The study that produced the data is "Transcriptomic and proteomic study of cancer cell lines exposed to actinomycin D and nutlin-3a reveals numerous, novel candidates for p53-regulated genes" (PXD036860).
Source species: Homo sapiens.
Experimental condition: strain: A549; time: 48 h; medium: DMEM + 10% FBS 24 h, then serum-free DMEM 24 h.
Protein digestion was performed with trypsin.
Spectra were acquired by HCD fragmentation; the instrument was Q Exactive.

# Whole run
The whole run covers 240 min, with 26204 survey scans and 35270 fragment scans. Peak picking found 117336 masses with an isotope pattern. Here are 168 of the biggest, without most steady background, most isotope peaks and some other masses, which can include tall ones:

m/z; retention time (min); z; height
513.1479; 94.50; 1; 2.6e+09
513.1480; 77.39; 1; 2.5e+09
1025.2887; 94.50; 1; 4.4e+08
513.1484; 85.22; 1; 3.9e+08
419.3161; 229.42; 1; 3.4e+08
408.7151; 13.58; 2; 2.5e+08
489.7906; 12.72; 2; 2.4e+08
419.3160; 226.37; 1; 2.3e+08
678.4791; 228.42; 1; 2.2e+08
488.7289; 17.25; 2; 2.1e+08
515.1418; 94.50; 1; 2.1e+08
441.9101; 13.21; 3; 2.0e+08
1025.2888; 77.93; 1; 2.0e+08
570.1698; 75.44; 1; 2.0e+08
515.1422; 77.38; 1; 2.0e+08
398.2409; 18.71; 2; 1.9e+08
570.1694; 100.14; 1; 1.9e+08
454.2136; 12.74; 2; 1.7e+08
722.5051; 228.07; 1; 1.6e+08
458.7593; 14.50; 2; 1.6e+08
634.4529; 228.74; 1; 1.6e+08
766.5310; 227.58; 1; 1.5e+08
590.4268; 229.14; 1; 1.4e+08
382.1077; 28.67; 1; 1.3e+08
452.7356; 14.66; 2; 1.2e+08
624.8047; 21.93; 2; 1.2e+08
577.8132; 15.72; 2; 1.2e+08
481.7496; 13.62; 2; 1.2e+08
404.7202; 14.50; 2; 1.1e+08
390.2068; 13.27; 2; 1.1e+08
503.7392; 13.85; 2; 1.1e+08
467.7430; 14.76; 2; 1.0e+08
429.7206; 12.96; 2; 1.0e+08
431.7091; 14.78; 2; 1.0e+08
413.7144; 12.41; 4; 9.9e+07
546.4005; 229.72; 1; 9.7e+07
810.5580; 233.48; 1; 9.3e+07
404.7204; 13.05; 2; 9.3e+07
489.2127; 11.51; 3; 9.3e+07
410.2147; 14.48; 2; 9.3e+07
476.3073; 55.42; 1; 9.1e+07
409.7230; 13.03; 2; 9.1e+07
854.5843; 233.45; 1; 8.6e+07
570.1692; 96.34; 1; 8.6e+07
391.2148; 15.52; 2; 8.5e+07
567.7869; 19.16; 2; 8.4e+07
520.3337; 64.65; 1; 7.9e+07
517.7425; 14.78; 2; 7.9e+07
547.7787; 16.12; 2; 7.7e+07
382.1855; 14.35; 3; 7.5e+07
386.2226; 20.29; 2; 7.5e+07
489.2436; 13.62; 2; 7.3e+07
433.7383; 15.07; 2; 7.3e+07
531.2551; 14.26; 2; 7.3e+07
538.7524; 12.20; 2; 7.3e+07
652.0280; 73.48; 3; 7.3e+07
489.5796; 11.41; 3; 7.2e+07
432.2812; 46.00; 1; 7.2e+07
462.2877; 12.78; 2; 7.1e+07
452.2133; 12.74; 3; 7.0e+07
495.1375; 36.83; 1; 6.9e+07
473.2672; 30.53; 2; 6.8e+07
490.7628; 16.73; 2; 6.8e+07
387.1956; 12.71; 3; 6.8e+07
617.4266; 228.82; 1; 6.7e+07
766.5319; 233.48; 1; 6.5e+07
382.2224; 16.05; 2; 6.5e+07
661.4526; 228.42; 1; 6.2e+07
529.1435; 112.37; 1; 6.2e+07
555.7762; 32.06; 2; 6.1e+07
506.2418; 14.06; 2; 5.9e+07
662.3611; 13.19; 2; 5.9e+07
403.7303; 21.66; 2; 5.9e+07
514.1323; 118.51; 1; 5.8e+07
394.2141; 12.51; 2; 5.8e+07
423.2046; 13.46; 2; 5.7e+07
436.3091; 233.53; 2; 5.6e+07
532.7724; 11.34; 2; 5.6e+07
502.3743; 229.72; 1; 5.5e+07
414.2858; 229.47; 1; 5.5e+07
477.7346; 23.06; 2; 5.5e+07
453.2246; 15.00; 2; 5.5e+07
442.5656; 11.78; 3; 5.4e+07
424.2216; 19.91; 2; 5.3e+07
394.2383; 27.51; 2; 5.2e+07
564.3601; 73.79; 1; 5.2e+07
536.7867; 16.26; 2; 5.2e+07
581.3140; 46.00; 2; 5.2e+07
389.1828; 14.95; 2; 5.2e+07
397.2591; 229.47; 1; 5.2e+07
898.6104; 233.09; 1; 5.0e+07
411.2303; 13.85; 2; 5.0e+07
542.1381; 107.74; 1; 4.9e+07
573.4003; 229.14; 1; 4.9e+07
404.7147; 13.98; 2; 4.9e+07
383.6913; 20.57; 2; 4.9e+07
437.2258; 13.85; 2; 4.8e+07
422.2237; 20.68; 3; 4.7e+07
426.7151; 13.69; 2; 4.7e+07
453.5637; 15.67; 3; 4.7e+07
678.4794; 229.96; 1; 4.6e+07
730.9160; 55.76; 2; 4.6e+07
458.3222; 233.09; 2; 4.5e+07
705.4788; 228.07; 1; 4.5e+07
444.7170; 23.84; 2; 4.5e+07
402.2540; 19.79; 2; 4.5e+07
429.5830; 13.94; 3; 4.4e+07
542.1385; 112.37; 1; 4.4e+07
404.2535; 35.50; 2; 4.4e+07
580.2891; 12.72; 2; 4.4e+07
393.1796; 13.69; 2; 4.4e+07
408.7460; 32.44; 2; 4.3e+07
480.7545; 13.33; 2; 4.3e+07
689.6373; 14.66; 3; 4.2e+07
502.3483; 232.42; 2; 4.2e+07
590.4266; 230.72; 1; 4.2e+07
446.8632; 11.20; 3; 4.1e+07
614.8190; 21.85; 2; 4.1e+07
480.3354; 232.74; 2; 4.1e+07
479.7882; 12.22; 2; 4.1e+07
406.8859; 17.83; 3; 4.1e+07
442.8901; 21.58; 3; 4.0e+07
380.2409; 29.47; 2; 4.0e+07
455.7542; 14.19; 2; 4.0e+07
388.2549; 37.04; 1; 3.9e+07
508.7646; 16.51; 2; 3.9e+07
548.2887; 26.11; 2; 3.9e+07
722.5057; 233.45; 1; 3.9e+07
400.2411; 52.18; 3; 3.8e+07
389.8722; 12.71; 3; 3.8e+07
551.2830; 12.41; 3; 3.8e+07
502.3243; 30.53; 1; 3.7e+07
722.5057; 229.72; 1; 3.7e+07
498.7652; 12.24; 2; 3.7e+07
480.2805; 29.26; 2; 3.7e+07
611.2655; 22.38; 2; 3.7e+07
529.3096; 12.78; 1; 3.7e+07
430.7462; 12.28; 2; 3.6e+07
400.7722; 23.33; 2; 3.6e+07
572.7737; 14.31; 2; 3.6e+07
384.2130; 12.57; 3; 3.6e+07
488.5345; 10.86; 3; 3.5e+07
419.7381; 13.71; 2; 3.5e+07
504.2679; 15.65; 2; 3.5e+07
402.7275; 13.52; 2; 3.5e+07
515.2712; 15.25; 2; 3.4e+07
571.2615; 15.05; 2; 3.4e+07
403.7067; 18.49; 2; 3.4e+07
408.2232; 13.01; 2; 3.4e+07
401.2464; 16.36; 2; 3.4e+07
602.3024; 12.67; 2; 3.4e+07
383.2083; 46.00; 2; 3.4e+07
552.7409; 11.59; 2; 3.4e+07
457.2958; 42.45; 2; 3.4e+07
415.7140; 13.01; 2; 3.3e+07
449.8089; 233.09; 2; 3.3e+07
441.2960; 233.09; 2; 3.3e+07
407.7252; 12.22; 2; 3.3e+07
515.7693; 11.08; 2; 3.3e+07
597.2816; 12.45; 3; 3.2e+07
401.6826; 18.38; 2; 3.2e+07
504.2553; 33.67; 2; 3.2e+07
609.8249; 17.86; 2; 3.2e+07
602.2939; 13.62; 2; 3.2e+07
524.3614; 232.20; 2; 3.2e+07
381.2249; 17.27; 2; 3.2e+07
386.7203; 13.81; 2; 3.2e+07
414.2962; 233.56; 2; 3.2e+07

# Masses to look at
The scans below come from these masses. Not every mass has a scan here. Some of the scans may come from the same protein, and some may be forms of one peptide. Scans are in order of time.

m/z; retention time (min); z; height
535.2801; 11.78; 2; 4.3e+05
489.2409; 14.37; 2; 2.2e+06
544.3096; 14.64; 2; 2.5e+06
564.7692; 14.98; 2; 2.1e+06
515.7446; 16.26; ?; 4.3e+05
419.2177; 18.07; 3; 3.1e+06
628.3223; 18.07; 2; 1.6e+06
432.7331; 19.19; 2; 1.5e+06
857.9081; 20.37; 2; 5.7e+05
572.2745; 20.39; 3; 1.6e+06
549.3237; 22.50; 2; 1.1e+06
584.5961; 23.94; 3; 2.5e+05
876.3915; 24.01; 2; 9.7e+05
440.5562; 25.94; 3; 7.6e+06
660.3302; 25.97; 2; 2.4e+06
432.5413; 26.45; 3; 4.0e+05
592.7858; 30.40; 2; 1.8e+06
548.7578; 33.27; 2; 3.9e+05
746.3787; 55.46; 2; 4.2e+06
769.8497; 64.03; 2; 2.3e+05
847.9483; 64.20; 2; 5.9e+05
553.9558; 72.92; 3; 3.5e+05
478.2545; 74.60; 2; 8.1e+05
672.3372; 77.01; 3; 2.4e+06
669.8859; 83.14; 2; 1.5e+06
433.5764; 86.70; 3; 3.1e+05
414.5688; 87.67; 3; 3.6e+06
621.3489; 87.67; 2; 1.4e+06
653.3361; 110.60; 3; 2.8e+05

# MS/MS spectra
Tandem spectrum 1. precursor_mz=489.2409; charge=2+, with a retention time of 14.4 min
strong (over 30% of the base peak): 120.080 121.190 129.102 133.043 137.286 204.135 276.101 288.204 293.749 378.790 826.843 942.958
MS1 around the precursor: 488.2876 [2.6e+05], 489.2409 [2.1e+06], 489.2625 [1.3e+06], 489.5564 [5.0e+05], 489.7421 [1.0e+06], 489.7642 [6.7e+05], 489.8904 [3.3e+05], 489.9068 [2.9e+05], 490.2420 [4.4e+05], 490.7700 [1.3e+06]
Explained peaks: 129.102 -> y1-H2O; 204.135 -> y2
Call: KQEEQMGK
Confidence: 0.60
Alternatives: other, probability 0.40
Protein: Golgin subfamily A member 6-like protein 7 (GOLGA6L7, A0A1B0GV03), if the peptide is right

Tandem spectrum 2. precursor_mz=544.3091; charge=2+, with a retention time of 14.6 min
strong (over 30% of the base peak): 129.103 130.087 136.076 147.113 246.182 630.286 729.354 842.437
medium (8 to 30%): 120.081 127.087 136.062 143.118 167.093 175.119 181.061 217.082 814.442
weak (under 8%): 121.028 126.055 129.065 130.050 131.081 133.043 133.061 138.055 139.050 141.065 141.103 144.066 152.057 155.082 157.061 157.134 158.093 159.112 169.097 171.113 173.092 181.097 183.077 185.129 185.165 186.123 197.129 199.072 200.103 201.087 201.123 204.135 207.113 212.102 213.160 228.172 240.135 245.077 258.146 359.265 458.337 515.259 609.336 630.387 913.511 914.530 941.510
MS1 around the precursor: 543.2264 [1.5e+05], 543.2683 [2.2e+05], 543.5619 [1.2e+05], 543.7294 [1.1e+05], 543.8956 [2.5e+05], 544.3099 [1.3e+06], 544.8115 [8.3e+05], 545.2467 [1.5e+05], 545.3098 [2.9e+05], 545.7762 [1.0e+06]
Explained peaks: 147.113 -> y1; 129.103 -> y1-H2O; 130.087 -> y1-NH3; 729.354 -> b6; 246.182 -> y2; 630.286 -> b5; 842.437 -> b7; 217.082 -> internal ED-CO; 814.442 -> a7; 913.511 -> a8; 185.165 -> internal VL-CO; 941.510 -> b8; 228.172 -> y2-H2O; 245.077 -> internal ED; 359.265 -> y3; 213.160 -> internal VL; 458.337 -> y4; 515.259 -> b4; 173.092 -> internal AT; 155.082 -> internal AT-H2O
Call: (+57.02)-RATEDVLVK
Confidence: 0.40
Alternatives: RATE(+57.02)DVLVK, probability 0.10; RATED(+57.02)VLVK, probability 0.10; other, probability 0.40
The doubt is over which residue is modified.
Protein: Calsyntenin-1 (CLSTN1, O94985), if the peptide is right

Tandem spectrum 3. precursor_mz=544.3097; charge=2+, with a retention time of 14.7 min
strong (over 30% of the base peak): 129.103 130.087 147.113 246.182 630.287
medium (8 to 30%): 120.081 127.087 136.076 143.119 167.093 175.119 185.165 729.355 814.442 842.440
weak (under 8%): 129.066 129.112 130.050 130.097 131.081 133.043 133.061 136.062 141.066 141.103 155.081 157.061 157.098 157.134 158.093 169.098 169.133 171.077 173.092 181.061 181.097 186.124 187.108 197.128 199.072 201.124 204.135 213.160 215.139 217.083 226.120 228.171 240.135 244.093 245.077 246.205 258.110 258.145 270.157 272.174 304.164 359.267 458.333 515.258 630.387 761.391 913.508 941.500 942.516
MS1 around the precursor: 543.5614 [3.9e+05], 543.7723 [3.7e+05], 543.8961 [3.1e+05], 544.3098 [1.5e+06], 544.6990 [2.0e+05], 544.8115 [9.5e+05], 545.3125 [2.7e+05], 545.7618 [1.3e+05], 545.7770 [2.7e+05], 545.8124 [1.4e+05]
Explained peaks: 147.113 -> y1; 129.103 -> y1-H2O; 130.087 -> y1-NH3; 630.287 -> b5; 246.182 -> y2; 729.355 -> b6; 842.440 -> b7; 185.165 -> internal VL-CO; 814.442 -> a7; 941.500 -> b8; 913.508 -> a8; 213.160 -> internal VL; 228.171 -> y2-H2O; 217.083 -> internal ED-CO; 359.267 -> y3; 458.333 -> y4; 245.077 -> internal ED; 155.081 -> internal AT-H2O; 173.092 -> internal AT; 515.258 -> b4
Call: (+57.02)-RATEDVLVK
Confidence: 0.35
Alternatives: RATE(+57.02)DVLVK, probability 0.15; RATED(+57.02)VLVK, probability 0.10; other, probability 0.40
The doubt is over which residue is modified.
Protein: Calsyntenin-1 (CLSTN1, O94985), if the peptide is right

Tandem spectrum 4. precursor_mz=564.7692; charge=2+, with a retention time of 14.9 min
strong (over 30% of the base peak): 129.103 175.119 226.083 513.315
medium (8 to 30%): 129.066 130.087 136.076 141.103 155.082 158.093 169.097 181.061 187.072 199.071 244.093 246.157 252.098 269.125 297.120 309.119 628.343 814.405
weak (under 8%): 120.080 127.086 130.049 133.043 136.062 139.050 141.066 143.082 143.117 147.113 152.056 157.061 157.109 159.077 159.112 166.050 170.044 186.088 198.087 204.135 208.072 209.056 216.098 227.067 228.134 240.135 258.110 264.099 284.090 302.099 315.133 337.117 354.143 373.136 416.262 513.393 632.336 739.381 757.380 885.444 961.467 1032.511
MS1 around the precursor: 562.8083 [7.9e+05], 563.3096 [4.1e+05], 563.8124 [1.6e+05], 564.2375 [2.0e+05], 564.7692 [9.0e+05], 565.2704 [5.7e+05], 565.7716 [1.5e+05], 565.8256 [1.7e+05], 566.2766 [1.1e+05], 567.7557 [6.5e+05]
Explained peaks: 513.315 -> y5; 226.083 -> b2-H2O; 175.119 -> y1; 297.120 -> b3-H2O; 244.093 -> b2; 246.157 -> y2; 129.066 -> internal AG; 814.405 -> y8; 158.093 -> y1-NH3; 187.072 -> internal GE; 155.082 -> internal PG; 628.343 -> y6; 216.098 -> a2; 227.067 -> b2-NH3; 885.444 -> y9; 416.262 -> y4; 354.143 -> b4-H2O; 258.110 -> internal AGE; 373.136 -> internal AGED; 315.133 -> b3; 757.380 -> y7; 302.099 -> internal GED; 186.088 -> internal NA; 284.090 -> internal GED-H2O; 159.077 -> internal GE-CO; 739.381 -> y7-H2O; 157.109 -> y1-H2O; 127.086 -> internal PG-CO
Call: ENAGEDPGLAR
Confidence: 0.99
Alternatives: none close
Protein: Dermcidin (DCD, P81605), a common contaminant

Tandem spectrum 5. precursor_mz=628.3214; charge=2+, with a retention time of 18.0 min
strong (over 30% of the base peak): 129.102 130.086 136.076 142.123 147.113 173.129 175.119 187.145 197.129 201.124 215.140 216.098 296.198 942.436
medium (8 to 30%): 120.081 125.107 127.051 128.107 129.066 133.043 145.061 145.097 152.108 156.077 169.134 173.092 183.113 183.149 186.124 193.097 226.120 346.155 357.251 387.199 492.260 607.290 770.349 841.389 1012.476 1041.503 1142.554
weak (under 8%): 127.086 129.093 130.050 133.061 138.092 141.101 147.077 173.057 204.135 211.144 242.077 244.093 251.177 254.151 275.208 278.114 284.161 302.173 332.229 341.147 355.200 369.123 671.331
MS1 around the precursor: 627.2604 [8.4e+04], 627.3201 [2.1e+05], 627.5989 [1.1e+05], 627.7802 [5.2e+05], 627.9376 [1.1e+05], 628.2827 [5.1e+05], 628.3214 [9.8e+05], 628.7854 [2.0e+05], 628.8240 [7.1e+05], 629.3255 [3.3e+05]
Explained peaks: 129.102 -> y1-H2O; 187.145 -> a2; 173.129 -> internal TV-CO; 197.129 -> b2-H2O; 215.140 -> b2; 942.436 -> y8; 201.124 -> internal TV; 147.113 -> y1; 136.076 -> Imm-Y; 296.198 -> b3-H2O; 130.086 -> y1-NH3; 492.260 -> y4; 841.389 -> y7; 183.113 -> internal TV-H2O; 770.349 -> y6; 145.097 -> internal TA-CO; 1041.503 -> y9; 186.124 -> internal GK; 133.043 -> Imm-C(cam); 173.092 -> internal TA; 346.155 -> internal C(+57.02)GK; 1142.554 -> y10; 607.290 -> y5; 332.229 -> y3; 275.208 -> y2; 302.173 -> internal TVT; 284.161 -> internal TVT-H2O
Call: LTVTAYDC(+57.02)GKK
Confidence: 0.99
Alternatives: none close
Protein: Calsyntenin-1 (CLSTN1, O94985)

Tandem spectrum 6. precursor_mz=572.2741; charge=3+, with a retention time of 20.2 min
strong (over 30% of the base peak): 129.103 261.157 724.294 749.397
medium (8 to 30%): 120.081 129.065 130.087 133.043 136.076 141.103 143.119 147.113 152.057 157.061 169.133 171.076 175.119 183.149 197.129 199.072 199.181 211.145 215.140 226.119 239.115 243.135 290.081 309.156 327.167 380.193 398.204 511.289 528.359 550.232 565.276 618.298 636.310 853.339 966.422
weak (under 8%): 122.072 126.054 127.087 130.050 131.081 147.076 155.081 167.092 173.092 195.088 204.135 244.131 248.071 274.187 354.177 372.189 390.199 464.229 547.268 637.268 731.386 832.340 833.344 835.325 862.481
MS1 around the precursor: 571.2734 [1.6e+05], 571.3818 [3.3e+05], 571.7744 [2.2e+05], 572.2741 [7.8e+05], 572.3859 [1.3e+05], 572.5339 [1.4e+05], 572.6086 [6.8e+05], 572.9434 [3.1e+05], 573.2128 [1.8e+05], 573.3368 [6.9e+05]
Explained peaks: 129.103 -> y1-H2O; 749.397 -> b7; 261.157 -> y2; 724.294 -> y6; 133.043 -> Imm-C(cam); 853.339 -> y7; 636.310 -> b6; 147.113 -> y1; 130.087 -> y1-NH3; 239.115 -> b2; 398.204 -> internal PQTA; 618.298 -> b6-H2O; 565.276 -> b5; 511.289 -> internal PQTAL; 327.167 -> internal PQT; 550.232 -> y4; 966.422 -> y8; 309.156 -> internal PQT-H2O; 244.131 -> y2-NH3; 637.268 -> y5; 372.189 -> y3-H2O; 547.268 -> b5-H2O; 390.199 -> y3; 835.325 -> y7-H2O; 862.481 -> b8; 131.081 -> y2 2+; 731.386 -> b7-H2O; 464.229 -> b4
Call: THPQTALLESSC(+57.02)ENK
Confidence: 0.99
Alternatives: none close
Protein: Matrilin-2 (MATN2, O00339)

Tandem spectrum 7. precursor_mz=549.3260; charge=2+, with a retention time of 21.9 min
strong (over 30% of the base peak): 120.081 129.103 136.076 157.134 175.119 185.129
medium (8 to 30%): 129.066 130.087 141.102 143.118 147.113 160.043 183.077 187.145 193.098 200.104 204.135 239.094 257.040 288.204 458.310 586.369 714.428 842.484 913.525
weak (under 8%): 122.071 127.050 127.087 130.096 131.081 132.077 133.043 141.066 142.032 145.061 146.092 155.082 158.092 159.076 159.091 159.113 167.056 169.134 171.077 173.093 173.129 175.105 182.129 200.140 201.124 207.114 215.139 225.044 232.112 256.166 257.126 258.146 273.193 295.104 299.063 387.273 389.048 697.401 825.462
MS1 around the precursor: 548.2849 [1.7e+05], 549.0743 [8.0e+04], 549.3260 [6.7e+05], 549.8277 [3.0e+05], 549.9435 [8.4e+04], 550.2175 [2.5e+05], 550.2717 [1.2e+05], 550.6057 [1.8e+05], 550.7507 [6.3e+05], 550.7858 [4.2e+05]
Explained peaks: 157.134 -> a2; 185.129 -> b2; 175.119 -> y1; 200.104 -> internal AQ; 714.428 -> y6; 913.525 -> y8; 288.204 -> y2; 842.484 -> y7; 586.369 -> y5; 458.310 -> y4; 158.092 -> y1-NH3; 387.273 -> y3; 256.166 -> b3; 825.462 -> y7-NH3; 257.126 -> internal QQ; 697.401 -> y6-NH3
Call: ALAQQQAVIR
Confidence: 0.99
Alternatives: none close
Protein: Olfactomedin-like protein 2A (OLFML2A, Q68BL7)

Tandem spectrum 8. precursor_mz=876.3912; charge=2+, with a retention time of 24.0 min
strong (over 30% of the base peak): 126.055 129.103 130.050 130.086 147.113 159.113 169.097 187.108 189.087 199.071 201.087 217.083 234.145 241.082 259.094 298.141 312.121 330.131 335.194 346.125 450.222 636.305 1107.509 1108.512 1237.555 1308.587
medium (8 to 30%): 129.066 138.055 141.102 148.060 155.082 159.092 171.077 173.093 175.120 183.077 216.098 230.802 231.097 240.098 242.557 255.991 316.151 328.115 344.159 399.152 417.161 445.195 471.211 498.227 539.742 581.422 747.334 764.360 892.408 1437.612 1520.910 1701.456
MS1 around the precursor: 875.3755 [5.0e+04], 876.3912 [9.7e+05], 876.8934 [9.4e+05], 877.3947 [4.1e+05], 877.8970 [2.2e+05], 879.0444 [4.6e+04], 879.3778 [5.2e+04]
Explained peaks: 147.113 -> y1; 129.103 -> y1-H2O; 169.097 -> b2-H2O; 346.125 -> internal SEE; 187.108 -> b2; 159.113 -> a2; 298.141 -> b3-H2O; 234.145 -> y2; 130.086 -> y1-NH3; 335.194 -> y3; 450.222 -> y4; 1107.509 -> y9; 330.131 -> internal EEA; 636.305 -> y5; 312.121 -> internal EEA-H2O; 417.161 -> internal SEEA; 328.115 -> internal SEE-H2O; 159.092 -> Imm-W; 445.195 -> b4; 764.360 -> y6; 344.159 -> internal SQQ; 747.334 -> y6-NH3; 316.151 -> b3; 498.227 -> b5-H2O
Call: VSEEAESQQQWDTSK
Confidence: 0.99
Alternatives: none close
Protein: Spectrin beta chain, non-erythrocytic 1 (SPTBN1, Q01082)

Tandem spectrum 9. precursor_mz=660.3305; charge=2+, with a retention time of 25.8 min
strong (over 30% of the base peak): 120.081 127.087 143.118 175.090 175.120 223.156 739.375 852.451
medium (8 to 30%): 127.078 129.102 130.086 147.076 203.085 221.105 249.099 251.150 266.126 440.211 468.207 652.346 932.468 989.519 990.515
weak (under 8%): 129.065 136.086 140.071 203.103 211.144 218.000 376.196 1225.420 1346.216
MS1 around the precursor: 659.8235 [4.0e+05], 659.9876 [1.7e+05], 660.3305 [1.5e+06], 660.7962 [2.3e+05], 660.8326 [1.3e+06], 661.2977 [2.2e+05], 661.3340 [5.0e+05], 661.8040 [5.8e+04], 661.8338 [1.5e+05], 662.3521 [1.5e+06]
Explained peaks: 739.375 -> y6; 175.090 -> a2; 175.120 -> y1; 852.451 -> y7; 468.207 -> b4; 440.211 -> a4; 990.515 -> y8 isotope; 203.085 -> b2; 989.519 -> y8; 652.346 -> y5; 376.196 -> y3
Call: AMQHISYLNSR
Confidence: 0.99
Alternatives: none close
Protein: Calsyntenin-1 (CLSTN1, O94985)

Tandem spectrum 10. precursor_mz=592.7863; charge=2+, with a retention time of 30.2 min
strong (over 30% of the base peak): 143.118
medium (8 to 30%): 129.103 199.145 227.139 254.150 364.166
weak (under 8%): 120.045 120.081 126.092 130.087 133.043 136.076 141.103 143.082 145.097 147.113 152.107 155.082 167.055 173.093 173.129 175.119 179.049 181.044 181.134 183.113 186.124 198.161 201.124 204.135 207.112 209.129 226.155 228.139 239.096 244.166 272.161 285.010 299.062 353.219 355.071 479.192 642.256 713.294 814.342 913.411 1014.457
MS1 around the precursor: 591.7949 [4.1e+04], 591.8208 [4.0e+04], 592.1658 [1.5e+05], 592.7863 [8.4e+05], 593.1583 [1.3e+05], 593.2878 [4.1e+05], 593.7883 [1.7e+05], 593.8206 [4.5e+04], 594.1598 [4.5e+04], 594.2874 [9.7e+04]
Explained peaks: 143.118 -> a1; 254.150 -> b2-H2O; 364.166 -> y3; 129.103 -> y1-H2O; 814.342 -> y7; 244.166 -> a2; 272.161 -> b2; 913.411 -> y8; 479.192 -> y4; 136.076 -> Imm-Y; 713.294 -> y6; 642.256 -> y5; 204.135 -> y2; 145.097 -> internal TA-CO; 353.219 -> b3-H2O; 173.093 -> internal TA; 1014.457 -> y9; 147.113 -> y1; 173.129 -> internal TV-CO; 133.043 -> Imm-C(cam); 130.087 -> y1-NH3; 201.124 -> internal TV; 183.113 -> internal TV-H2O; 186.124 -> y2-H2O; 155.082 -> internal TA-H2O
Call: (+57.02)-LTVTAYDC(+57.02)GK
Confidence: 0.90
Alternatives: none close
Protein: Calsyntenin-1 (CLSTN1, O94985)

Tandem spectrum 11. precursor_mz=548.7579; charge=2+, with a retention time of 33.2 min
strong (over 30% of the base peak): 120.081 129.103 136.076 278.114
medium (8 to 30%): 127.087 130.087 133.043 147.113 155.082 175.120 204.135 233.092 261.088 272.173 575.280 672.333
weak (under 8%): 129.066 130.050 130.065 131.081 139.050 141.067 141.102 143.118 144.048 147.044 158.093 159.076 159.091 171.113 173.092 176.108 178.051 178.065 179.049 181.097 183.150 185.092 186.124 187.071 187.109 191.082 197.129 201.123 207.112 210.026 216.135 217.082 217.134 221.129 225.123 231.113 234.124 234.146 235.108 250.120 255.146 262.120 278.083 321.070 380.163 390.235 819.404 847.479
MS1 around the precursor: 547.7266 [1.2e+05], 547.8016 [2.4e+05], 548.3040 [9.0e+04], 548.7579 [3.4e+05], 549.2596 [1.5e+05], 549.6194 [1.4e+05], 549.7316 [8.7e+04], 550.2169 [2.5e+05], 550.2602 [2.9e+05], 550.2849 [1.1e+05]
Explained peaks: 136.076 -> Imm-Y; 120.081 -> Imm-F; 278.114 -> b2; 672.333 -> y6; 272.173 -> y2; 261.088 -> b2-NH3; 175.120 -> y1; 575.280 -> y5; 250.120 -> a2; 819.404 -> y7; 255.146 -> y2-NH3; 234.124 -> internal NF-CO; 217.082 -> internal SE; 185.092 -> internal PS; 158.093 -> y1-NH3; 262.120 -> internal NF
Call: YNFPSSEPR
Confidence: 0.99
Alternatives: none close
Protein: Granulocyte-macrophage colony-stimulating factor receptor subunit alpha (CSF2RA, P15509)

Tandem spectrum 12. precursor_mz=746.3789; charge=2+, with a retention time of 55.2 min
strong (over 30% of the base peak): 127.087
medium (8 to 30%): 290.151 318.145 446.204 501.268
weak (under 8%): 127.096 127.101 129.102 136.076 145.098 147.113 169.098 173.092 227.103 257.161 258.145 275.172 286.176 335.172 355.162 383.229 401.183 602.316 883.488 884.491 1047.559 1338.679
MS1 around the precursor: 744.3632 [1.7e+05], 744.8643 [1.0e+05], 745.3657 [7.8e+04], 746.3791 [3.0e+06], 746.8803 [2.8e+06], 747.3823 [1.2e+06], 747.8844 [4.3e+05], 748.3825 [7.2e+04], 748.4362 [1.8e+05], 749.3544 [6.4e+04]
Explained peaks: 127.087 -> a1; 290.151 -> a2; 318.145 -> b2; 501.268 -> y4; 446.204 -> b3; 136.076 -> Imm-Y; 258.145 -> y2-NH3; 883.488 -> y8; 275.172 -> y2; 286.176 -> internal ALT; 169.098 -> internal PA; 355.162 -> internal PEQ; 602.316 -> y5; 129.102 -> y1-H2O; 257.161 -> y2-H2O; 383.229 -> internal PALT; 227.103 -> internal PE; 147.113 -> y1
Call: (+57.02)-PYQYPALTPEQK
Confidence: 0.75
Alternatives: other, probability 0.25
Protein: Fructose-bisphosphate aldolase A (ALDOA, P04075), if the peptide is right

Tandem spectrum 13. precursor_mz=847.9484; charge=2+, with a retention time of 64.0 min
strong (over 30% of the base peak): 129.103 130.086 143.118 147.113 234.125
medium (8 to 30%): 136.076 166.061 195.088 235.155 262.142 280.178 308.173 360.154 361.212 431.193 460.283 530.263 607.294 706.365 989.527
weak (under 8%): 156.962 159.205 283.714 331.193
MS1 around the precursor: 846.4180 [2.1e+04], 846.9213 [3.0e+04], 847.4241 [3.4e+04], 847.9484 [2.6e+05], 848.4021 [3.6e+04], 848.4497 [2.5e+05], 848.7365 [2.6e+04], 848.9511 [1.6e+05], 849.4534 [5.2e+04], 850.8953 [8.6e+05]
Explained peaks: 143.118 -> a1; 129.103 -> y1-H2O; 147.113 -> y1; 130.086 -> y1-NH3; 308.173 -> b2; 262.142 -> y2; 706.365 -> b6; 360.154 -> internal PFD; 361.212 -> y3; 431.193 -> internal PFDA; 195.088 -> internal HG; 989.527 -> y9; 607.294 -> b5; 460.283 -> y4; 530.263 -> internal PFDAV; 280.178 -> a2
Call: (+57.02)-IHGQNVPFDAVVVDK
Confidence: 0.65
Alternatives: IH(+57.02)GQNVPFDAVVVDK, probability 0.05; other, probability 0.30
The doubt is over which residue is modified.
Protein: Calsyntenin-1 (CLSTN1, O94985), if the peptide is right

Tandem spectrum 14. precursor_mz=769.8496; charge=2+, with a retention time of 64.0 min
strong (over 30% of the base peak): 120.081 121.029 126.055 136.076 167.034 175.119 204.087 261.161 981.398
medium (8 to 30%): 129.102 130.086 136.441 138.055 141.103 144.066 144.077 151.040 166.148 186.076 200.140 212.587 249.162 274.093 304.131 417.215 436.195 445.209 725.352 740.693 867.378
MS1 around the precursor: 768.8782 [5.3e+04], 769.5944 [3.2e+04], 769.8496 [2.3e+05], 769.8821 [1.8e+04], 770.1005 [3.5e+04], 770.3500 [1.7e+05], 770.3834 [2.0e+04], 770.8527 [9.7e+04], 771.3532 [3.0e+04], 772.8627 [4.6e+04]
Explained peaks: 136.076 -> Imm-Y; 175.119 -> y1; 981.398 -> y8; 417.215 -> a4; 445.209 -> b4; 436.195 -> y3; 867.378 -> y7; 304.131 -> a3
Call: (-17.03)-QGYILNSDQTTC(+57.02)R
Confidence: 0.90
Alternatives: none close
Protein: Matrilin-2 (MATN2, O00339)

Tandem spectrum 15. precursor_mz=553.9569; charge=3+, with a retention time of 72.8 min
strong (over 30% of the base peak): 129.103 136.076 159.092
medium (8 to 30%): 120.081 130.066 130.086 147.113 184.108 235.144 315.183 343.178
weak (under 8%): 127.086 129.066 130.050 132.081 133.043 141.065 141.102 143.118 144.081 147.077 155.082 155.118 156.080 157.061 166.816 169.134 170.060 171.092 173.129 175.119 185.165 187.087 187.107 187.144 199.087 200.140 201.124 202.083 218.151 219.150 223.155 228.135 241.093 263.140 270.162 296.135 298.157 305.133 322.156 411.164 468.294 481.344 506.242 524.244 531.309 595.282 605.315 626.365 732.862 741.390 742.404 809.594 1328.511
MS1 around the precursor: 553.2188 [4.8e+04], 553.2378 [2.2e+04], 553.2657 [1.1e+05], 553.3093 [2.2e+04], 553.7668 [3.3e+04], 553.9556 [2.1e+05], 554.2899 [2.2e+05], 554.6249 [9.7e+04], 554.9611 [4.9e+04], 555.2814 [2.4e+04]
Explained peaks: 129.103 -> a1; 136.076 -> Imm-Y; 159.092 -> Imm-W; 315.183 -> a2; 235.144 -> internal YV-CO; 147.113 -> y1; 343.178 -> b2; 130.086 -> y1-NH3; 741.390 -> y7; 506.242 -> b3; 202.083 -> internal SN; 263.140 -> internal YV; 626.365 -> y6; 200.140 -> y2-H2O; 218.151 -> y2; 201.124 -> y2-NH3; 411.164 -> internal DGTH; 228.135 -> internal NI; 605.315 -> b4; 296.135 -> internal GTH; 187.107 -> internal VS; 468.294 -> y4
Call: (+57.02)-VWYVSNIDGTHIAK
Confidence: 0.75
Alternatives: other, probability 0.25
Protein: Glucose-6-phosphate isomerase (GPI, P06744), if the peptide is right

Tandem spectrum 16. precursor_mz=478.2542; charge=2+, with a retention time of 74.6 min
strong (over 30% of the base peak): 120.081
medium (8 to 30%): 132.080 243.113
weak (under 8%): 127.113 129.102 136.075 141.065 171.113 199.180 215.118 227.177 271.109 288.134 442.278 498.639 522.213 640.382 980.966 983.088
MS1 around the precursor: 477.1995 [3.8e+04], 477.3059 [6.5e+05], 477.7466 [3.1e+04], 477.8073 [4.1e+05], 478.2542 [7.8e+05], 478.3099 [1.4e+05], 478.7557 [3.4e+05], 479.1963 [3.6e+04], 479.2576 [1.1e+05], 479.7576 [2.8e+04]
Explained peaks: no assignments
Call: no confident match

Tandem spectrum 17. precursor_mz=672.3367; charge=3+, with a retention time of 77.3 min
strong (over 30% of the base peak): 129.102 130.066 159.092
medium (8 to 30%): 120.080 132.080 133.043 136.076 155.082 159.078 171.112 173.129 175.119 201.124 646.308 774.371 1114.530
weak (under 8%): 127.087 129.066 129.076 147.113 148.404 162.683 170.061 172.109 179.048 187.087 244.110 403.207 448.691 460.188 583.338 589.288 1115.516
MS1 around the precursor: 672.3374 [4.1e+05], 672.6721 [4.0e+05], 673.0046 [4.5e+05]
Explained peaks: 159.092 -> Imm-W; 646.308 -> y5; 173.129 -> a2; 175.119 -> y1; 155.082 -> internal PG; 133.043 -> Imm-C(cam); 201.124 -> b2; 1114.530 -> y9; 774.371 -> y6; 589.288 -> y4; 127.087 -> internal PG-CO; 403.207 -> y3; 460.188 -> internal PTC(+57.02)T; 244.110 -> internal GW
Call: ISIKPTC(+57.02)TPGWQGWNNR
Confidence: 0.90
Alternatives: none close
Protein: Calsyntenin-1 (CLSTN1, O94985)

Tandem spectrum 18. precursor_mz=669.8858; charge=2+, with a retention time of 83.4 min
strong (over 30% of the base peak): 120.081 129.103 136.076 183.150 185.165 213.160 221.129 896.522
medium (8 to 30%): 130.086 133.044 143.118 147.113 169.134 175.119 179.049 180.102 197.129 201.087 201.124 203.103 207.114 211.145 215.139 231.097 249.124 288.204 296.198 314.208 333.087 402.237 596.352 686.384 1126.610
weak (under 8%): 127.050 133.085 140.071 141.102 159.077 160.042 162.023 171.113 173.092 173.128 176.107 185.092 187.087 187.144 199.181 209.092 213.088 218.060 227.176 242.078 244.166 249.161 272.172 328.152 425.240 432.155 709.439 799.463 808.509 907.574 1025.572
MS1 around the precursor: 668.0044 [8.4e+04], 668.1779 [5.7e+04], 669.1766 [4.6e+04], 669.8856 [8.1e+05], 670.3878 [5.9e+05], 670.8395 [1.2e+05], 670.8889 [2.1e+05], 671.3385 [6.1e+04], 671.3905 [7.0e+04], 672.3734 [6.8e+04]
Explained peaks: 185.165 -> a2; 213.160 -> b2; 896.522 -> y8; 288.204 -> y2; 686.384 -> y6; 175.119 -> y1; 296.198 -> b3-H2O; 1126.610 -> y10; 314.208 -> b3; 328.152 -> internal TEP; 425.240 -> b4-H2O; 1025.572 -> y9; 799.463 -> y7
Call: VITEPIPVSDLR
Confidence: 0.99
Alternatives: none close
Protein: Receptor-type tyrosine-protein phosphatase eta (PTPRJ, Q12913)

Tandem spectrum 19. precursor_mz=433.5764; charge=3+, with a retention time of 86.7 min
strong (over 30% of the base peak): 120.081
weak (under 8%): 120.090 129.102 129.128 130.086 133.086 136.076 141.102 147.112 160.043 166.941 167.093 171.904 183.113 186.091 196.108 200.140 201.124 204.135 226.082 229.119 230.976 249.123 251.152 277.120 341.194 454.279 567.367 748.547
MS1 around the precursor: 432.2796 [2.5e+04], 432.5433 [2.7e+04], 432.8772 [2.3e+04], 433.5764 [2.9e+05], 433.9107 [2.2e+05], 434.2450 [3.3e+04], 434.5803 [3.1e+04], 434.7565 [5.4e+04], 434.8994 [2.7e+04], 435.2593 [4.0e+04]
Explained peaks: 120.081 -> Imm-F; 249.123 -> a2; 201.124 -> internal EV-CO; 341.194 -> y2; 454.279 -> y3; 130.086 -> y1-NH3; 229.119 -> internal EV; 277.120 -> b2; 129.102 -> y1-H2O; 567.367 -> y4; 147.112 -> y1
Call: FEVENLILH(+57.02)K
Confidence: 0.70
Alternatives: other, probability 0.30
Protein: Urokinase-type plasminogen activator (PLAU, P00749), if the peptide is right

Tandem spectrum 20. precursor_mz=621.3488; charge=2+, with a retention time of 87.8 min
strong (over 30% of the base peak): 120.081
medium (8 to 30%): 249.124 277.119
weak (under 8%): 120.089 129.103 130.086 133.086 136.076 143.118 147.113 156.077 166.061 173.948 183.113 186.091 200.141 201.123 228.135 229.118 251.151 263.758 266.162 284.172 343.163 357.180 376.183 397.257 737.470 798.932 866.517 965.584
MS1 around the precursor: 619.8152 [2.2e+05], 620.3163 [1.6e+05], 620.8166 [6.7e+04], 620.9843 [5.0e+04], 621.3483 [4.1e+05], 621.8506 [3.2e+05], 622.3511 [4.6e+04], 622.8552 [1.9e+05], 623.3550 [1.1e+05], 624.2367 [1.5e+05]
Explained peaks: 120.081 -> Imm-F; 249.124 -> a2; 277.119 -> b2; 129.103 -> y1-H2O; 147.113 -> y1; 284.172 -> y2; 201.123 -> internal EV-CO; 130.086 -> y1-NH3; 266.162 -> y2-H2O; 229.118 -> internal EV; 397.257 -> y3; 866.517 -> y7; 737.470 -> y6; 228.135 -> internal NL; 965.584 -> y8; 251.151 -> internal LH; 376.183 -> b3; 343.163 -> internal VEN; 200.141 -> internal NL-CO; 357.180 -> internal ENL
Call: FEVENLILHK
Confidence: 0.99
Alternatives: none close
Protein: Urokinase-type plasminogen activator (PLAU, P00749)

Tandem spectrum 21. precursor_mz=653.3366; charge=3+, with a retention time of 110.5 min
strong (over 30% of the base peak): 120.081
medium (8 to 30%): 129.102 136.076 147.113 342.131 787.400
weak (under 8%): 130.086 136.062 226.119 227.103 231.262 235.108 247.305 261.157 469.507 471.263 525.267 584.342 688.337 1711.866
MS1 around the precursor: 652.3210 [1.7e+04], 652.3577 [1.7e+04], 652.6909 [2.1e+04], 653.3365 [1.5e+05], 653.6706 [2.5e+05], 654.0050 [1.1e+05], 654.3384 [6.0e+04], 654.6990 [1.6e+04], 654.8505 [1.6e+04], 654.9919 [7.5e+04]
Explained peaks: 120.081 -> Imm-F; 129.102 -> y1-H2O; 136.076 -> Imm-Y; 787.400 -> y6; 342.131 -> internal PED; 147.113 -> y1; 261.157 -> y2; 227.103 -> internal PE; 688.337 -> y5; 226.119 -> b2-NH3; 130.086 -> y1-NH3; 584.342 -> b5; 525.267 -> y4
Call: NKDLLPEDFVVYTYNK
Confidence: 0.90
Alternatives: none close
Protein: Disintegrin and metalloproteinase domain-containing protein 9 (ADAM9, Q13443)

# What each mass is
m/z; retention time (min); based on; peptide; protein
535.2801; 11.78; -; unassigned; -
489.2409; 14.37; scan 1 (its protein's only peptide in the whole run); KQEEQMGK (uncertain); GOLGA6L7, if the peptide is right (rests on one peptide)
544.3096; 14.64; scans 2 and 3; (+57.02)-RATEDVLVK (only a guess); CLSTN1, if the peptide is right
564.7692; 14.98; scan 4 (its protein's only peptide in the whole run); ENAGEDPGLAR; DCD, a contaminant (rests on one peptide)
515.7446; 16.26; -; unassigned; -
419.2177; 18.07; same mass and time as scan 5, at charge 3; LTVTAYDC(+57.02)GKK; CLSTN1
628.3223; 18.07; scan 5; LTVTAYDC(+57.02)GKK; CLSTN1
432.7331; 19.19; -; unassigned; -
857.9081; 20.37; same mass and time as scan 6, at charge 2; THPQTALLESSC(+57.02)ENK; MATN2
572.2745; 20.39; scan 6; THPQTALLESSC(+57.02)ENK; MATN2
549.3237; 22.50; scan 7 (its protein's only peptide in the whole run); ALAQQQAVIR; OLFML2A (rests on one peptide)
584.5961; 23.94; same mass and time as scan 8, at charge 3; VSEEAESQQQWDTSK; SPTBN1
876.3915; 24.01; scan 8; VSEEAESQQQWDTSK; SPTBN1
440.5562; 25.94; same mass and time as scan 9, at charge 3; AMQHISYLNSR; CLSTN1
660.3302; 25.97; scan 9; AMQHISYLNSR; CLSTN1
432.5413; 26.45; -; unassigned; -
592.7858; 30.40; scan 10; (+57.02)-LTVTAYDC(+57.02)GK; CLSTN1
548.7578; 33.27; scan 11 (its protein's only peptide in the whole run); YNFPSSEPR; CSF2RA (rests on one peptide)
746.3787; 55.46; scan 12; (+57.02)-PYQYPALTPEQK (uncertain); ALDOA, if the peptide is right
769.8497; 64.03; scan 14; (-17.03)-QGYILNSDQTTC(+57.02)R; MATN2
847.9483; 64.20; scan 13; (+57.02)-IHGQNVPFDAVVVDK (uncertain); CLSTN1, if the peptide is right
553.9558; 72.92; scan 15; (+57.02)-VWYVSNIDGTHIAK (uncertain); GPI, if the peptide is right
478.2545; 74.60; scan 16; unassigned; -
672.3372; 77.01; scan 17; ISIKPTC(+57.02)TPGWQGWNNR; CLSTN1
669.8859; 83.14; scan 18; VITEPIPVSDLR; PTPRJ
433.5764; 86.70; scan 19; FEVENLILH(+57.02)K (uncertain); PLAU, if the peptide is right
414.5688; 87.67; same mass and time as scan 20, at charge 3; FEVENLILHK; PLAU
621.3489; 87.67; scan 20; FEVENLILHK; PLAU
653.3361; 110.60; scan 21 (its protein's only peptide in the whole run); NKDLLPEDFVVYTYNK; ADAM9 (rests on one peptide)

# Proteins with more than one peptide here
- Scans 5, 9, 10 and 17: 4 peptides of Calsyntenin-1 (CLSTN1, O94985). These scans cover residues 235-245, 255-271 and 601-611 of its 981 residues. Scans 2, 3 and 13 may belong here too.
- Scans 6 and 14: 2 peptides of Matrilin-2 (MATN2, O00339). These scans cover residues 40-54 and 266-278 of its 956 residues.